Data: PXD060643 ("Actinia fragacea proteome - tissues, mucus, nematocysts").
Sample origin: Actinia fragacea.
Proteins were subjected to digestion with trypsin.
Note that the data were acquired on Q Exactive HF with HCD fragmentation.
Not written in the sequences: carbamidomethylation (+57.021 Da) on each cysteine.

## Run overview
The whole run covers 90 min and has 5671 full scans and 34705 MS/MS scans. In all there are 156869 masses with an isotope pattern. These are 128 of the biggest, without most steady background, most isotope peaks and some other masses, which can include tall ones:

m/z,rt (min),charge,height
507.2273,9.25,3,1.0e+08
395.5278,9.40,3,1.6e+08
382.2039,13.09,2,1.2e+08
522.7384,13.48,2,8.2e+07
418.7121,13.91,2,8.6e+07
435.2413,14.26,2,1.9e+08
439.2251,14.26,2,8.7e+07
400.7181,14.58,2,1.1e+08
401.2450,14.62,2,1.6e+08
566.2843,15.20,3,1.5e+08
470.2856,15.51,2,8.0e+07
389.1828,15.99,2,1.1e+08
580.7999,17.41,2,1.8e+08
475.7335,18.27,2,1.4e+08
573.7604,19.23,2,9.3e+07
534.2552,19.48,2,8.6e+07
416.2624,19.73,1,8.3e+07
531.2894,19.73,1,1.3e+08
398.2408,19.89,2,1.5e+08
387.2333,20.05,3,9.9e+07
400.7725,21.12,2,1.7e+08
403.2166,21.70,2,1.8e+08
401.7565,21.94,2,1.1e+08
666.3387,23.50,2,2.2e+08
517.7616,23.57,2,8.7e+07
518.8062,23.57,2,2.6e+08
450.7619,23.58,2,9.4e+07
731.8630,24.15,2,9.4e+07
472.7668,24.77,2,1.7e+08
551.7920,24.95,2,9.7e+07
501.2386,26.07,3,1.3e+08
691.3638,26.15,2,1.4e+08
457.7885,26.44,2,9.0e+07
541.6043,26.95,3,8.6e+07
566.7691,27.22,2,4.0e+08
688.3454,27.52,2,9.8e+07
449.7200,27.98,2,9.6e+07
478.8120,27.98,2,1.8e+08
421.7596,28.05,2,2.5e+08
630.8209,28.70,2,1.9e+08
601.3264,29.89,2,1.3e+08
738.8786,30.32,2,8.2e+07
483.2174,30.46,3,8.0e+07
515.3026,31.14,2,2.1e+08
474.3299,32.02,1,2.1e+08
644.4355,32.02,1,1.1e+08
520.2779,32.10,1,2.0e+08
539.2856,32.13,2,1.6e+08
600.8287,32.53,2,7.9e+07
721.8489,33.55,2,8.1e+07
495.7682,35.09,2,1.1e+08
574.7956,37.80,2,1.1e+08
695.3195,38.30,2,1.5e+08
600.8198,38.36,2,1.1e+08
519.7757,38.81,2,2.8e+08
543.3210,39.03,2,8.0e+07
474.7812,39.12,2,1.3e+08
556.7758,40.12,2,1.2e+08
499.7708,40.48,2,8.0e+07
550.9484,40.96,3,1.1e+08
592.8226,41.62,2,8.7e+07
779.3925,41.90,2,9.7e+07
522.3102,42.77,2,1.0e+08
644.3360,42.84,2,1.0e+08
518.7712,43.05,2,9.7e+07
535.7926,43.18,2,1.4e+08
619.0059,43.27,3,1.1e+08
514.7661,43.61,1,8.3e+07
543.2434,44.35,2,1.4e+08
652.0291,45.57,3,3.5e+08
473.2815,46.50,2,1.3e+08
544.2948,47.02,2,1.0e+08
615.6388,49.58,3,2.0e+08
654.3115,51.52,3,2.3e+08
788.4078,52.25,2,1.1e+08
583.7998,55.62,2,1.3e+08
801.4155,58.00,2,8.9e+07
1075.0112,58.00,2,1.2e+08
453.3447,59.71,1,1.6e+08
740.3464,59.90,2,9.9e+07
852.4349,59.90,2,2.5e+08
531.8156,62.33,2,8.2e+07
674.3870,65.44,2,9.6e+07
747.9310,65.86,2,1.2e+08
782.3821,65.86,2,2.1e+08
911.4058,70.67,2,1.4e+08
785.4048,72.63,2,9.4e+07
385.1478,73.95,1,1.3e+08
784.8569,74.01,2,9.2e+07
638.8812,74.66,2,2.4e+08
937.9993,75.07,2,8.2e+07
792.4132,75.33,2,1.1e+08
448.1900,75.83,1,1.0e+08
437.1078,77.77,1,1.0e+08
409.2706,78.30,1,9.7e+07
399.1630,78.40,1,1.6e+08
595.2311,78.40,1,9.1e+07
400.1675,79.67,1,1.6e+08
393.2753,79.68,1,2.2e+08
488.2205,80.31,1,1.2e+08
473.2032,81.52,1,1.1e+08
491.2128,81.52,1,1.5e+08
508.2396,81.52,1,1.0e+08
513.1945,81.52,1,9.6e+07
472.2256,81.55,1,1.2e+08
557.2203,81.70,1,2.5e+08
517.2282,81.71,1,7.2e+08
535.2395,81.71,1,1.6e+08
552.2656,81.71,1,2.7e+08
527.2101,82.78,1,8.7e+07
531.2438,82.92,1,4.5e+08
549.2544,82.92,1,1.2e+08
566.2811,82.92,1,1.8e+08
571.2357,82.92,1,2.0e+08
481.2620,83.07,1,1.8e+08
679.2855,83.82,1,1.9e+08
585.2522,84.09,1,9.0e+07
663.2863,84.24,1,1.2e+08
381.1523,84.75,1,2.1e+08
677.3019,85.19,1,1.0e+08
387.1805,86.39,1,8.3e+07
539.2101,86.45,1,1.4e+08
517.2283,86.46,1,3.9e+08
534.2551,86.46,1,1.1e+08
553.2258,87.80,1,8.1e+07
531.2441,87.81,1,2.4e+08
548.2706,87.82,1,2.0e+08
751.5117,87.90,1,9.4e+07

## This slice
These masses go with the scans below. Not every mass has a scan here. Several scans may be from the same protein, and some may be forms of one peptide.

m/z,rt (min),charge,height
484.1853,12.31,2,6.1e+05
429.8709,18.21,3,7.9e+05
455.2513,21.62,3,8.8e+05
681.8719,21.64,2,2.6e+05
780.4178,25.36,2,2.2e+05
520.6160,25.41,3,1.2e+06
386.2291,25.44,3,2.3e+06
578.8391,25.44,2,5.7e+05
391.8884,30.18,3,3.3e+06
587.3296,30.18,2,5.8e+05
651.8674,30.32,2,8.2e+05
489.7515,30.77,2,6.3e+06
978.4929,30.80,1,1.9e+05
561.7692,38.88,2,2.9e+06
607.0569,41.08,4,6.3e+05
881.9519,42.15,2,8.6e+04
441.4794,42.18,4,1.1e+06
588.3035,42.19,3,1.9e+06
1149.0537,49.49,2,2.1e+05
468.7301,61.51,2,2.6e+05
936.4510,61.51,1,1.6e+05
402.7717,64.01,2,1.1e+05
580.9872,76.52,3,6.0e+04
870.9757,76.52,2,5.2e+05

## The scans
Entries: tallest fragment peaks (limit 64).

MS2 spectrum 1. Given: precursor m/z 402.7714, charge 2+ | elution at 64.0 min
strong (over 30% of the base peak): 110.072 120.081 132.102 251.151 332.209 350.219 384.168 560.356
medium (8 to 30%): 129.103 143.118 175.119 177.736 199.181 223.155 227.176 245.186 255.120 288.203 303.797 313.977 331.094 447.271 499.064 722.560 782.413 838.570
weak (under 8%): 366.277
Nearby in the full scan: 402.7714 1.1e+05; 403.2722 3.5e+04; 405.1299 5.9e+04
Potential peptides:
1) HLVPLLI (secure)
Assigned peaks:
* 132.102 = y1
* 245.186 = y2
* 251.151 = b2
* 350.219 = b3
* 447.271 = b4
* 560.356 = b5
* 227.176 = y2-H2O
* 332.209 = b3-H2O
* 223.155 = a2
* 110.072 = Imm-H

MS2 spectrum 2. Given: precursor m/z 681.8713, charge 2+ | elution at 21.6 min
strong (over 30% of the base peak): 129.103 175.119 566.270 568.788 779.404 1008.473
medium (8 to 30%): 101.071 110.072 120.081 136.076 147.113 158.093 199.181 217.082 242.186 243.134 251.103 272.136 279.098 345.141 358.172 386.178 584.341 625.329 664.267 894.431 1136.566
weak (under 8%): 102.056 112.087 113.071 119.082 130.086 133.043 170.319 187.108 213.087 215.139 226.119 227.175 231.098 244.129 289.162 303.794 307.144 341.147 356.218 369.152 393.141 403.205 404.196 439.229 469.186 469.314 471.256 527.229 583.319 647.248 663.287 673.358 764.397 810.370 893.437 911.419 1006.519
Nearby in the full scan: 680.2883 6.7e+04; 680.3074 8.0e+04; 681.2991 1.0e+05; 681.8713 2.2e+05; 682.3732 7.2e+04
Potential peptides:
1) ILKNDPYSSVAR (secure)
Assigned peaks:
* 175.119 = y1
* 779.404 = y7
* 894.431 = y8
* 1008.473 = y9
* 1136.566 = y10
* 568.788 = y10++
* 625.329 = y11++
* 227.175 = b2
* 469.314 = b4
* 584.341 = b5
* 158.093 = y1-NH3
* 199.181 = a2
* 673.358 = precursor-NH3++
* 358.172 = internal-KND
* 471.256 = internal-LKND
* 112.087 = Imm-R-NH3
* 136.076 = Imm-Y

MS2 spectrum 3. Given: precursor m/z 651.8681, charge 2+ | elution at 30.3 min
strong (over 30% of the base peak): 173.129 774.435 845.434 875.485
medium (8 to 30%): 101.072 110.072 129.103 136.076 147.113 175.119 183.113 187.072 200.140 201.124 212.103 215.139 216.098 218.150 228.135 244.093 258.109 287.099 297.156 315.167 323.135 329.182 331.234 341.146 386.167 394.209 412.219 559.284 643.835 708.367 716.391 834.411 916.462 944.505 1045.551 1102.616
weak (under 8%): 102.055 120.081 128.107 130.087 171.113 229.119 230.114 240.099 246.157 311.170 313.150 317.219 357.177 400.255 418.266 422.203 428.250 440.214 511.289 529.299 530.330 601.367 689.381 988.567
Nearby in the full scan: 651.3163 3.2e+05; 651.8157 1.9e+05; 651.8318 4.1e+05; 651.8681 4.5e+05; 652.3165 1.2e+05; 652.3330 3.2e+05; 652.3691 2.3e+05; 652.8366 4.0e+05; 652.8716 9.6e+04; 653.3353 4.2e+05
Potential peptides:
1) VTNLTPGTTSLAK (secure)
Assigned peaks:
* 147.113 = y1
* 218.150 = y2
* 331.234 = y3
* 418.266 = y4
* 774.435 = y8
* 875.485 = y9
* 988.567 = y10
* 1102.616 = y11
* 201.124 = b2
* 315.167 = b3
* 428.250 = b4
* 529.299 = b5
* 129.103 = y1-H2O
* 130.087 = y1-NH3
* 200.140 = y2-H2O
* 400.255 = y4-H2O
* 183.113 = b2-H2O
* 297.156 = b3-H2O
* 511.289 = b5-H2O
* 173.129 = a2
* 311.170 = internal-TNL-H2O
* 329.182 = internal-TNL
* 357.177 = internal-TPGT

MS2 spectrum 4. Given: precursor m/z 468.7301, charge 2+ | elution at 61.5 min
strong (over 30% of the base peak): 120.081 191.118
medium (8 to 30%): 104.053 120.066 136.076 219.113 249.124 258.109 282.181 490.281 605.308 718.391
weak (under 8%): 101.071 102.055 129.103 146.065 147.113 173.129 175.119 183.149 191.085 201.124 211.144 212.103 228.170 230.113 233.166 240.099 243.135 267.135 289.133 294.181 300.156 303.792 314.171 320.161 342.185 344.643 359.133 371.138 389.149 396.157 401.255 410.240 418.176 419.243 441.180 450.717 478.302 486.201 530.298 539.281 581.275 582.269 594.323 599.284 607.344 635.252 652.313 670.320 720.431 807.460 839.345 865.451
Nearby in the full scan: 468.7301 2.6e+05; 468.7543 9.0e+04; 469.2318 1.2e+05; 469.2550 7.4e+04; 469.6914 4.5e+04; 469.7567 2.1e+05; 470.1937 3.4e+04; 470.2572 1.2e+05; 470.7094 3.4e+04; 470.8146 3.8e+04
Potential peptides:
1) QEMPLAFT (secure)
Assigned peaks:
* 120.066 = y1
* 267.135 = y2
* 258.109 = b2
* 389.149 = b3
* 486.201 = b4
* 599.284 = b5
* 670.320 = b6
* 102.055 = y1-H2O
* 249.124 = y2-H2O
* 320.161 = y3-H2O
* 530.298 = y5-H2O
* 240.099 = b2-H2O
* 371.138 = b3-H2O
* 581.275 = b5-H2O
* 652.313 = b6-H2O
* 101.071 = a1
* 230.113 = a2
* 183.149 = internal-PL-CO
* 191.118 = internal-AF-CO
* 211.144 = internal-PL
* 219.113 = internal-AF
* 282.181 = internal-PLA
* 342.185 = internal-MPL
* 104.053 = Imm-M
* 120.081 = Imm-F

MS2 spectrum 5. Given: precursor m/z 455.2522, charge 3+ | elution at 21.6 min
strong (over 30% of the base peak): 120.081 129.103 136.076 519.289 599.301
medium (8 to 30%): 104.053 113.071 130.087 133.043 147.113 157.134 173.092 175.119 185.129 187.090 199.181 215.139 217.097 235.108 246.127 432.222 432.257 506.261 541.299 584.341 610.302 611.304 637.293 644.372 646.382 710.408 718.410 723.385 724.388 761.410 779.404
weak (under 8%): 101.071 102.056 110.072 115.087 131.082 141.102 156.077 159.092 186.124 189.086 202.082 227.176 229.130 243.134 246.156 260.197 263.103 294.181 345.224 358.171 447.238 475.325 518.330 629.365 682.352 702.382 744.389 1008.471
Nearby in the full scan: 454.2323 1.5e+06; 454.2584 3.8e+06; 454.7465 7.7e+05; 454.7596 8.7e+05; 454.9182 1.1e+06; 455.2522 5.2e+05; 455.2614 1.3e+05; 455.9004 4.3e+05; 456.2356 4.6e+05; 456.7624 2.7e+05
Potential peptides:
1) ILKNDPYSSVAR isolated at M+1 (secure)
Assigned peaks:
* 175.119 = y1
* 246.156 = y2
* 345.224 = y3
* 432.257 = y4
* 519.289 = y5
* 682.352 = y6
* 779.404 = y7
* 1008.471 = y9
* 227.176 = b2
* 584.341 = b5
* 229.130 = y2-NH3
* 199.181 = a2
* 358.171 = internal-KND
* 136.076 = Imm-Y

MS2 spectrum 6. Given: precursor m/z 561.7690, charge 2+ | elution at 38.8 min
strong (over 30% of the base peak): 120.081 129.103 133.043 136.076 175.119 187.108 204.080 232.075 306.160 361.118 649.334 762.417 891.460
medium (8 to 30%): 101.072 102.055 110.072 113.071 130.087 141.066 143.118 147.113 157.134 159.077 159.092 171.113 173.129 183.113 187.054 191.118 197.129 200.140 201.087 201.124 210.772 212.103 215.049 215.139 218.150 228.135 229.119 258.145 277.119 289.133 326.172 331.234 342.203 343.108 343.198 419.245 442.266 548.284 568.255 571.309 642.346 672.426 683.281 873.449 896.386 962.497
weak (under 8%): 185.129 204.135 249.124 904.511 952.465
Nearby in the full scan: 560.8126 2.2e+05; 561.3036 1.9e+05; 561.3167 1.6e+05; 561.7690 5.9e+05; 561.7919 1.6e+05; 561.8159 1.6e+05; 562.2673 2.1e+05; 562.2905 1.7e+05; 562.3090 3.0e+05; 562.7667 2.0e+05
Potential peptides:
1) CAEITEIMR (secure)
Assigned peaks:
* 175.119 = y1
* 306.160 = y2
* 419.245 = y3
* 548.284 = y4
* 649.334 = y5
* 762.417 = y6
* 891.460 = y7
* 962.497 = y8
* 232.075 = b2
* 361.118 = b3
* 289.133 = y2-NH3
* 873.449 = y7-H2O
* 343.108 = b3-H2O
* 133.043 = a1
* 204.080 = a2
* 197.129 = internal-IT-H2O
* 201.087 = internal-AE
* 215.139 = internal-IT
* 102.055 = Imm-E

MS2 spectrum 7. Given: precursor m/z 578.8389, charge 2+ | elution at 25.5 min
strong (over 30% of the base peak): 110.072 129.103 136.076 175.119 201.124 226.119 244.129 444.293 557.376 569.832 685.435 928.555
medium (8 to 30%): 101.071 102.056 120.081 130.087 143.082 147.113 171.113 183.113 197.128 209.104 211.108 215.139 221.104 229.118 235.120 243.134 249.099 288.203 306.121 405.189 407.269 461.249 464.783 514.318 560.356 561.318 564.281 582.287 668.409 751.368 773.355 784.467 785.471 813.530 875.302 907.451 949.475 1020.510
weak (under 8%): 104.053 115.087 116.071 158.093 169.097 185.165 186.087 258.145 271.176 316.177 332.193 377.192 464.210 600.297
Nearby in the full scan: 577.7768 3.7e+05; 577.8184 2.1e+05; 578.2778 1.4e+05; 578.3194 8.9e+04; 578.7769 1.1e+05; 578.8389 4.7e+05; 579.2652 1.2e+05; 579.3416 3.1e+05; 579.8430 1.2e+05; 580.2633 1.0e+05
Potential peptides:
1) EVDKQLGVLR (secure)
Assigned peaks:
* 175.119 = y1
* 288.203 = y2
* 444.293 = y4
* 557.376 = y5
* 685.435 = y6
* 813.530 = y7
* 407.269 = y7++
* 928.555 = y8
* 464.783 = y8++
* 514.318 = y9++
* 229.118 = b2
* 600.297 = b5
* 158.093 = y1-NH3
* 271.176 = y2-NH3
* 668.409 = y6-NH3
* 211.108 = b2-H2O
* 582.287 = b5-H2O
* 377.192 = b7-NH3++
* 102.056 = a1
* 201.124 = a2
* 569.832 = precursor-H2O++
* 171.113 = internal-LG
* 244.129 = internal-DK
* 101.071 = Imm-Q

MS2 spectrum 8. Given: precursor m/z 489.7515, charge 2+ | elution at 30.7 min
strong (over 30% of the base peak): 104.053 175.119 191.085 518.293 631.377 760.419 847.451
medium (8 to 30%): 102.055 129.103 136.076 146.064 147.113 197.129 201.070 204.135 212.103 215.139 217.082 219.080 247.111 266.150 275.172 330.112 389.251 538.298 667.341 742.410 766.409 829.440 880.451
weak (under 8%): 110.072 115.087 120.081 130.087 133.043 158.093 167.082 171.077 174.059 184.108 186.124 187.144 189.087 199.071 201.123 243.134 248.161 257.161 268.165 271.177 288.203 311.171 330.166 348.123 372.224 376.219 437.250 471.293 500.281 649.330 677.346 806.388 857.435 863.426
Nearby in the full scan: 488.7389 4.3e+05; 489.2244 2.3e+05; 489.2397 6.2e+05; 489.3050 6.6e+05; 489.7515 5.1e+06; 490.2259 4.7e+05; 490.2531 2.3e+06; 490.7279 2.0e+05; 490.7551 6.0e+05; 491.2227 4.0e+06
Potential peptides:
1) MSELETLR (secure)
Assigned peaks:
* 175.119 = y1
* 288.203 = y2
* 389.251 = y3
* 518.293 = y4
* 631.377 = y5
* 760.419 = y6
* 847.451 = y7
* 219.080 = b2
* 348.123 = b3
* 158.093 = y1-NH3
* 271.177 = y2-NH3
* 372.224 = y3-NH3
* 500.281 = y4-H2O
* 742.410 = y6-H2O
* 829.440 = y7-H2O
* 201.070 = b2-H2O
* 330.112 = b3-H2O
* 191.085 = a2
* 187.144 = internal-TL-CO
* 189.087 = internal-SE-CO
* 197.129 = internal-TL-H2O
* 199.071 = internal-SE-H2O
* 215.139 = internal-TL
* 217.082 = internal-SE
* 243.134 = internal-EL
* 330.166 = internal-SEL
* 102.055 = Imm-E
* 104.053 = Imm-M

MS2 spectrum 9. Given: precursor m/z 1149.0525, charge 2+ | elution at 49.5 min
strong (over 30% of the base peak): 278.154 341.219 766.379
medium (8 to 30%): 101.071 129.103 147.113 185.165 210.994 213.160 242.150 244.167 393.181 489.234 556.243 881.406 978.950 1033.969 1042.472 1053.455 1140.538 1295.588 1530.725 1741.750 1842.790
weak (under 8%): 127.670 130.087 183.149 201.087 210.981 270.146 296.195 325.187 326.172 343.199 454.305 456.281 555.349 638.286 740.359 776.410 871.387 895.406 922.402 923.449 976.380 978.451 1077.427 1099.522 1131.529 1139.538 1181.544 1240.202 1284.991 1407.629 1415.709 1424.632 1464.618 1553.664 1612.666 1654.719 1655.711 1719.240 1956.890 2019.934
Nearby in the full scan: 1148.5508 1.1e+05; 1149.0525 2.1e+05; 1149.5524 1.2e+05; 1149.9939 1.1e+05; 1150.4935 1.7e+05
Potential peptides:
1) VLQLTSTEENKGDDPLYDMK isolated at M+1 (secure)
Assigned peaks:
* 147.113 = y1
* 278.154 = y2
* 393.181 = y3
* 556.243 = y4
* 766.379 = y6
* 881.406 = y7
* 1053.455 = y9
* 1181.544 = y10
* 1295.588 = y11
* 1424.632 = y12
* 1553.664 = y13
* 1654.719 = y14
* 1741.750 = y15
* 871.387 = y15++
* 1842.790 = y16
* 978.451 = y17++
* 1042.472 = y18++
* 213.160 = b2
* 341.219 = b3
* 454.305 = b4
* 555.349 = b5
* 1415.709 = b13
* 1530.725 = b14
* 129.103 = y1-H2O
* 130.087 = y1-NH3
* 1407.629 = y12-NH3
* 1033.969 = y18-NH3++
* 185.165 = a2
* 1139.538 = precursor-H2O++
* 242.150 = internal-LQ
* 325.187 = internal-QLT-H2O
* 326.172 = internal-DPL
* 343.199 = internal-QLT
* 456.281 = internal-LQLT
* 489.234 = internal-DPLY
* 101.071 = Imm-Q
* 978.950 = y17++ M+1
* 1655.711 = y14 M+1

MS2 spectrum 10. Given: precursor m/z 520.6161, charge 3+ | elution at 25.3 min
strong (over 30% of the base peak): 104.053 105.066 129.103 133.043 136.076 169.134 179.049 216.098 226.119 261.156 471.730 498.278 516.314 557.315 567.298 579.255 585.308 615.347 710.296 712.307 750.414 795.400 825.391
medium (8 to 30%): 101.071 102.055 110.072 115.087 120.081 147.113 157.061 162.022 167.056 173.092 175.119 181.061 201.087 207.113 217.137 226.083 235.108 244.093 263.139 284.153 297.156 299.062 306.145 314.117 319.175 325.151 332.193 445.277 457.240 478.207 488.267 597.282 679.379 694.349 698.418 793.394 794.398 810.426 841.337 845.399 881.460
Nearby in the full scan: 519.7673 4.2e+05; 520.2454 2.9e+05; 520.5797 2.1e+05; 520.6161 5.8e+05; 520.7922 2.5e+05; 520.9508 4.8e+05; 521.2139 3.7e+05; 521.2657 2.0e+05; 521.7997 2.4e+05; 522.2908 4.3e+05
Potential peptides:
1) RGLGNSPQAYALANK (secure)
Assigned peaks:
* 147.113 = y1
* 261.156 = y2
* 332.193 = y3
* 445.277 = y4
* 516.314 = y5
* 679.379 = y6
* 750.414 = y7
* 488.267 = y9++
* 498.278 = b5
* 585.308 = b6
* 810.426 = b8
* 881.460 = b9
* 129.103 = y1-H2O
* 567.298 = b6-H2O
* 284.153 = b6-H2O++
* 793.394 = b8-NH3
* 557.315 = a6
* 297.156 = internal-PQA
* 306.145 = internal-AYA
* 101.071 = Imm-Q
* 136.076 = Imm-Y
Likely also present: EAMMTMGDR [z=2] - y1 175.119, b2 201.087, y4 478.207, y5 579.255, y6 710.296, y7 841.337

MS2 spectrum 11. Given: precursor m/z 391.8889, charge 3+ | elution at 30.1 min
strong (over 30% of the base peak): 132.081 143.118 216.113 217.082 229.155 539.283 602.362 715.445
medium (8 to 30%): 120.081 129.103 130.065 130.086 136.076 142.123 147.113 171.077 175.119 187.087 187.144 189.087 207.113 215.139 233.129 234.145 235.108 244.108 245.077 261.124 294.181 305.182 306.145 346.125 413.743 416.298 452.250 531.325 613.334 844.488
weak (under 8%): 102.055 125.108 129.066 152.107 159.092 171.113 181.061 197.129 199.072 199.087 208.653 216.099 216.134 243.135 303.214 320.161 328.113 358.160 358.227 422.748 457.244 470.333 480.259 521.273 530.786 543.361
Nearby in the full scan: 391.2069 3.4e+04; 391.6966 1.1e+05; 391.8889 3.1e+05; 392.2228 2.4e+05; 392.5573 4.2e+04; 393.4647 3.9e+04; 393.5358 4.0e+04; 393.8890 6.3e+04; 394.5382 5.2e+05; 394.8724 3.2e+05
Potential peptides:
1) LTDELADLKR (secure)
Assigned peaks:
* 175.119 = y1
* 303.214 = y2
* 416.298 = y3
* 208.653 = y3++
* 531.325 = y4
* 602.362 = y5
* 715.445 = y6
* 358.227 = y6++
* 844.488 = y7
* 422.748 = y7++
* 480.259 = y8++
* 530.786 = y9++
* 215.139 = b2
* 413.743 = y7-H2O++
* 197.129 = b2-H2O
* 187.144 = a2
* 328.113 = internal-TDE-H2O
* 346.125 = internal-TDE
* 358.160 = internal-DEL
* 102.055 = Imm-E

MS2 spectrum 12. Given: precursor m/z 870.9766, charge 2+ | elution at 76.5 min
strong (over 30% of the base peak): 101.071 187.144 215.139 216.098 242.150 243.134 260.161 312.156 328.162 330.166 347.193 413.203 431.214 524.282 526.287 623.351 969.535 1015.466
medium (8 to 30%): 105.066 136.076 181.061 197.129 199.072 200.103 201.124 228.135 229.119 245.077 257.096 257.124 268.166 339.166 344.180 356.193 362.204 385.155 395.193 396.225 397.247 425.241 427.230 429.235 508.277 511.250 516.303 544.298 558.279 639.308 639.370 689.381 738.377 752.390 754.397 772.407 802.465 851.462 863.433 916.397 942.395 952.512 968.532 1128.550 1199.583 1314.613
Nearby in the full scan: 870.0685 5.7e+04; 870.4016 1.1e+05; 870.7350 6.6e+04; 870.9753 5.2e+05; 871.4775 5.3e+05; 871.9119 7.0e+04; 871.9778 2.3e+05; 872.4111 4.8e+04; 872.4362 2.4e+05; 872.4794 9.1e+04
Potential peptides:
1) TIESILDPVAQQVSQL (secure)
Assigned peaks:
* 260.161 = y2
* 347.193 = y3
* 969.535 = y9
* 215.139 = b2
* 344.180 = b3
* 431.214 = b4
* 544.298 = b5
* 772.407 = b7
* 968.532 = b9
* 242.150 = y2-H2O
* 243.134 = y2-NH3
* 330.166 = y3-NH3
* 429.235 = y4-NH3
* 952.512 = y9-NH3
* 197.129 = b2-H2O
* 413.203 = b4-H2O
* 526.287 = b5-H2O
* 639.370 = b6-H2O
* 754.397 = b7-H2O
* 187.144 = a2
* 516.303 = a5
* 200.103 = internal-AQ
* 201.124 = internal-SI
* 216.098 = internal-SQ
* 228.135 = internal-QV
* 229.119 = internal-LD
* 257.124 = internal-QQ
* 268.166 = internal-PVA
* 312.156 = internal-DPV
* 328.162 = internal-AQQ
* 356.193 = internal-QQV
* 396.225 = internal-PVAQ
* 425.241 = internal-LDPV
* 427.230 = internal-VAQQ
* 524.282 = internal-PVAQQ
* 623.351 = internal-PVAQQV
* 101.071 = Imm-Q

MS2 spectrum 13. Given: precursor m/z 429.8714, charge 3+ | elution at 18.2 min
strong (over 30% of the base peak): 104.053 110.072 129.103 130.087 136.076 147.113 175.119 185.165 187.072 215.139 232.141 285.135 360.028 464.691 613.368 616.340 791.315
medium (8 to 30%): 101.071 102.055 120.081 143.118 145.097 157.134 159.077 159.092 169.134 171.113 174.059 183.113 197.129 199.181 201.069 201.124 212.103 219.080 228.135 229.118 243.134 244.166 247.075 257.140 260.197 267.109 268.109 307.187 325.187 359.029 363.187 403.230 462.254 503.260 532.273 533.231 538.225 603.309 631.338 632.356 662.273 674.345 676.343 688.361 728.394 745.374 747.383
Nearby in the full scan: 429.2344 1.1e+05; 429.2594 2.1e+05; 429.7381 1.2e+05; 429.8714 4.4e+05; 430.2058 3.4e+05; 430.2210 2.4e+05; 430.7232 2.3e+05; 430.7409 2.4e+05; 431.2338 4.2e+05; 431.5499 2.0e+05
Potential peptides:
1) VIFHEEGEDGR (secure)
Assigned peaks:
* 175.119 = y1
* 232.141 = y2
* 533.231 = y5
* 662.273 = y6
* 791.315 = y7
* 464.691 = y8++
* 538.225 = y9++
* 185.165 = a2
* 102.055 = Imm-E
* 110.072 = Imm-H
* 120.081 = Imm-F

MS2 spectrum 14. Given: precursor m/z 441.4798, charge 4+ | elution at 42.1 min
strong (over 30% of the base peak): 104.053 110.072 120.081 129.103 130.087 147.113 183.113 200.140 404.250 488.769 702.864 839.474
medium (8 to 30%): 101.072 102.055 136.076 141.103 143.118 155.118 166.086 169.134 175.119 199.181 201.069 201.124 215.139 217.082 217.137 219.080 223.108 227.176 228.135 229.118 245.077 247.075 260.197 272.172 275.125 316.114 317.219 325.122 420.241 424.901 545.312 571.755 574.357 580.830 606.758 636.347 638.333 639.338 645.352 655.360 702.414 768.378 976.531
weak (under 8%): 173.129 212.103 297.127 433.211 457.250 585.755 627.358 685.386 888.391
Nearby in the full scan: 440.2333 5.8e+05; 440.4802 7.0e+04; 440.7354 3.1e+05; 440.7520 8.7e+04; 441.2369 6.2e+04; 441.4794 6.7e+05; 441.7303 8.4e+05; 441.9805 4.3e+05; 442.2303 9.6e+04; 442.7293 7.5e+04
Potential peptides:
1) NLMDEAIHHQGISGIK (secure)
Assigned peaks:
* 147.113 = y1
* 260.197 = y2
* 317.219 = y3
* 404.250 = y4
* 574.357 = y6
* 702.414 = y7
* 839.474 = y8
* 420.241 = y8++
* 976.531 = y9
* 488.769 = y9++
* 545.312 = y10++
* 580.830 = y11++
* 645.352 = y12++
* 702.864 = y13++
* 228.135 = b2
* 129.103 = y1-H2O
* 130.087 = y1-NH3
* 685.386 = y7-NH3
* 636.347 = y12-H2O++
* 200.140 = a2
* 173.129 = internal-IS-CO
* 183.113 = internal-IS-H2O
* 201.124 = internal-IS
* 217.082 = internal-DE-CO
* 219.080 = internal-MD-CO
* 245.077 = internal-DE
* 247.075 = internal-MD
* 275.125 = internal-HH
* 316.114 = internal-DEA
* 101.072 = Imm-Q
* 102.055 = Imm-E
* 104.053 = Imm-M
* 110.072 = Imm-H

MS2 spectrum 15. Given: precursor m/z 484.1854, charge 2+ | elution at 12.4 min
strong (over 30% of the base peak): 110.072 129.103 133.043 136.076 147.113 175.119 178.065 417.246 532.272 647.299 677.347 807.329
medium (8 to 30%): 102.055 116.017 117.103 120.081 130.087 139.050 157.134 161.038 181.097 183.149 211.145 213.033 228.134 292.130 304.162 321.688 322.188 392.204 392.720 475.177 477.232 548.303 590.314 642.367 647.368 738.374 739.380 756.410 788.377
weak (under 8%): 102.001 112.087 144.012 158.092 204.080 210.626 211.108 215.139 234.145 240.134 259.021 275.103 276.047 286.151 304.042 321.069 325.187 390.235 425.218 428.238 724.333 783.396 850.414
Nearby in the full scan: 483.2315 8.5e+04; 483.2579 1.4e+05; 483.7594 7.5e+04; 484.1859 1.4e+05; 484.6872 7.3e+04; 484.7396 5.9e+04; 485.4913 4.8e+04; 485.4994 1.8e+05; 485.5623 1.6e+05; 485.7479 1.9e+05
Potential peptides: no reliable match

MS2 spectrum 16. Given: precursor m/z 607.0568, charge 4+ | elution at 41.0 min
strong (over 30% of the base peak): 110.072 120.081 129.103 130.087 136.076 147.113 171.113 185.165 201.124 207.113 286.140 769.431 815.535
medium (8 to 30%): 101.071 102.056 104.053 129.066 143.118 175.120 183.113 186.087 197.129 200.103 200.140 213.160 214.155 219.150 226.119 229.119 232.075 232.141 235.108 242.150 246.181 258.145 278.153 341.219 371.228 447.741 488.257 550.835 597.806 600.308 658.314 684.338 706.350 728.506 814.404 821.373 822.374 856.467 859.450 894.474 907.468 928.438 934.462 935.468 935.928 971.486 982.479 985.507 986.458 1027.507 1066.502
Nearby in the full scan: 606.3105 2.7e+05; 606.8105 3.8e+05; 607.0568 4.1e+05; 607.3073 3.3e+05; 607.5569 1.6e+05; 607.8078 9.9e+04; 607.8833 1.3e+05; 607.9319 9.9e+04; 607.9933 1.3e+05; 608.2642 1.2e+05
Potential peptides:
1) VLQLTSTEENKGDDPLYDMKK isolated at M+1 (favoured)
2) VLQLTSTEEN(+0.98)KGDDPLYDMKK (outside chance)
The 1 Da shift has two readings: isotope or deamidation.
Assigned peaks for the first candidate:
* 147.113 = y1
* 684.338 = y5
* 894.474 = y7
* 447.741 = y7++
* 213.160 = b2
* 341.219 = b3
* 129.103 = y1-H2O
* 130.087 = y1-NH3
* 1066.502 = b19-H2O++
* 185.165 = a2
* 101.071 = Imm-Q
* 102.056 = Imm-E
* 104.053 = Imm-M
* 136.076 = Imm-Y

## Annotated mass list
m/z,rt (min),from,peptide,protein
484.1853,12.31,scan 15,unassigned,-
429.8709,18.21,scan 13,VIFHEEGEDGR,Vinculin (A0A6P8HPZ5)
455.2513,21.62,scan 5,ILKNDPYSSVAR isolated at M+1,Vinculin (A0A6P8HPZ5)
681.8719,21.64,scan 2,ILKNDPYSSVAR,Vinculin (A0A6P8HPZ5)
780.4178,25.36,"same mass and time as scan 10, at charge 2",RGLGNSPQAYALANK,Vinculin (A0A6P8HPZ5)
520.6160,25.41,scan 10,RGLGNSPQAYALANK,Vinculin (A0A6P8HPZ5)
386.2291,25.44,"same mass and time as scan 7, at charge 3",EVDKQLGVLR,Vinculin (A0A6P8HPZ5)
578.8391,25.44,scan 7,EVDKQLGVLR,Vinculin (A0A6P8HPZ5)
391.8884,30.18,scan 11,LTDELADLKR,Vinculin (A0A6P8HPZ5)
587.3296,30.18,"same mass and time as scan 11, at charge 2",LTDELADLKR,Vinculin (A0A6P8HPZ5)
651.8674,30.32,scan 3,VTNLTPGTTSLAK,Vinculin (A0A6P8HPZ5)
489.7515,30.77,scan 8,MSELETLR,Vinculin (A0A6P8HPZ5)
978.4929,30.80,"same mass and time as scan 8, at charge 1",MSELETLR,Vinculin (A0A6P8HPZ5)
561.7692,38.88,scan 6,CAEITEIMR,Vinculin (A0A6P8HPZ5)
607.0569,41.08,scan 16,VLQLTSTEENKGDDPLYDMKK isolated at M+1 (uncertain),Vinculin (A0A6P8HPZ5)
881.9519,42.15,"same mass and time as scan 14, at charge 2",NLMDEAIHHQGISGIK,Vinculin (A0A6P8HPZ5)
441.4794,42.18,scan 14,NLMDEAIHHQGISGIK,Vinculin (A0A6P8HPZ5)
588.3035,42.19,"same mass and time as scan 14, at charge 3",NLMDEAIHHQGISGIK,Vinculin (A0A6P8HPZ5)
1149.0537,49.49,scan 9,VLQLTSTEENKGDDPLYDMK isolated at M+1,Vinculin (A0A6P8HPZ5)
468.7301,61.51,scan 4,QEMPLAFT,Vinculin (A0A6P8HPZ5)
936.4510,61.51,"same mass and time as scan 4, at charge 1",QEMPLAFT,Vinculin (A0A6P8HPZ5)
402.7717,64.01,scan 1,HLVPLLI,Vinculin (A0A6P8HPZ5)
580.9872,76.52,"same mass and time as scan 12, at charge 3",TIESILDPVAQQVSQL,Vinculin (A0A6P8HPZ5)
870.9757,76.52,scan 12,TIESILDPVAQQVSQL,Vinculin (A0A6P8HPZ5)

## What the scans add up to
- Scans 1, 2, 3, 4, 5, 6, 7, 8, 9, 10, 11, 12, 13, 14 and 16: 14 peptides of Vinculin (LOC116293823, A0A6P8HPZ5, Actinia tenebrosa). These scans cover residues 8-34, 71-78, 93-104, 160-172, 199-205, 235-264, 328-335, 351-376 and 440-464 of its 970 residues.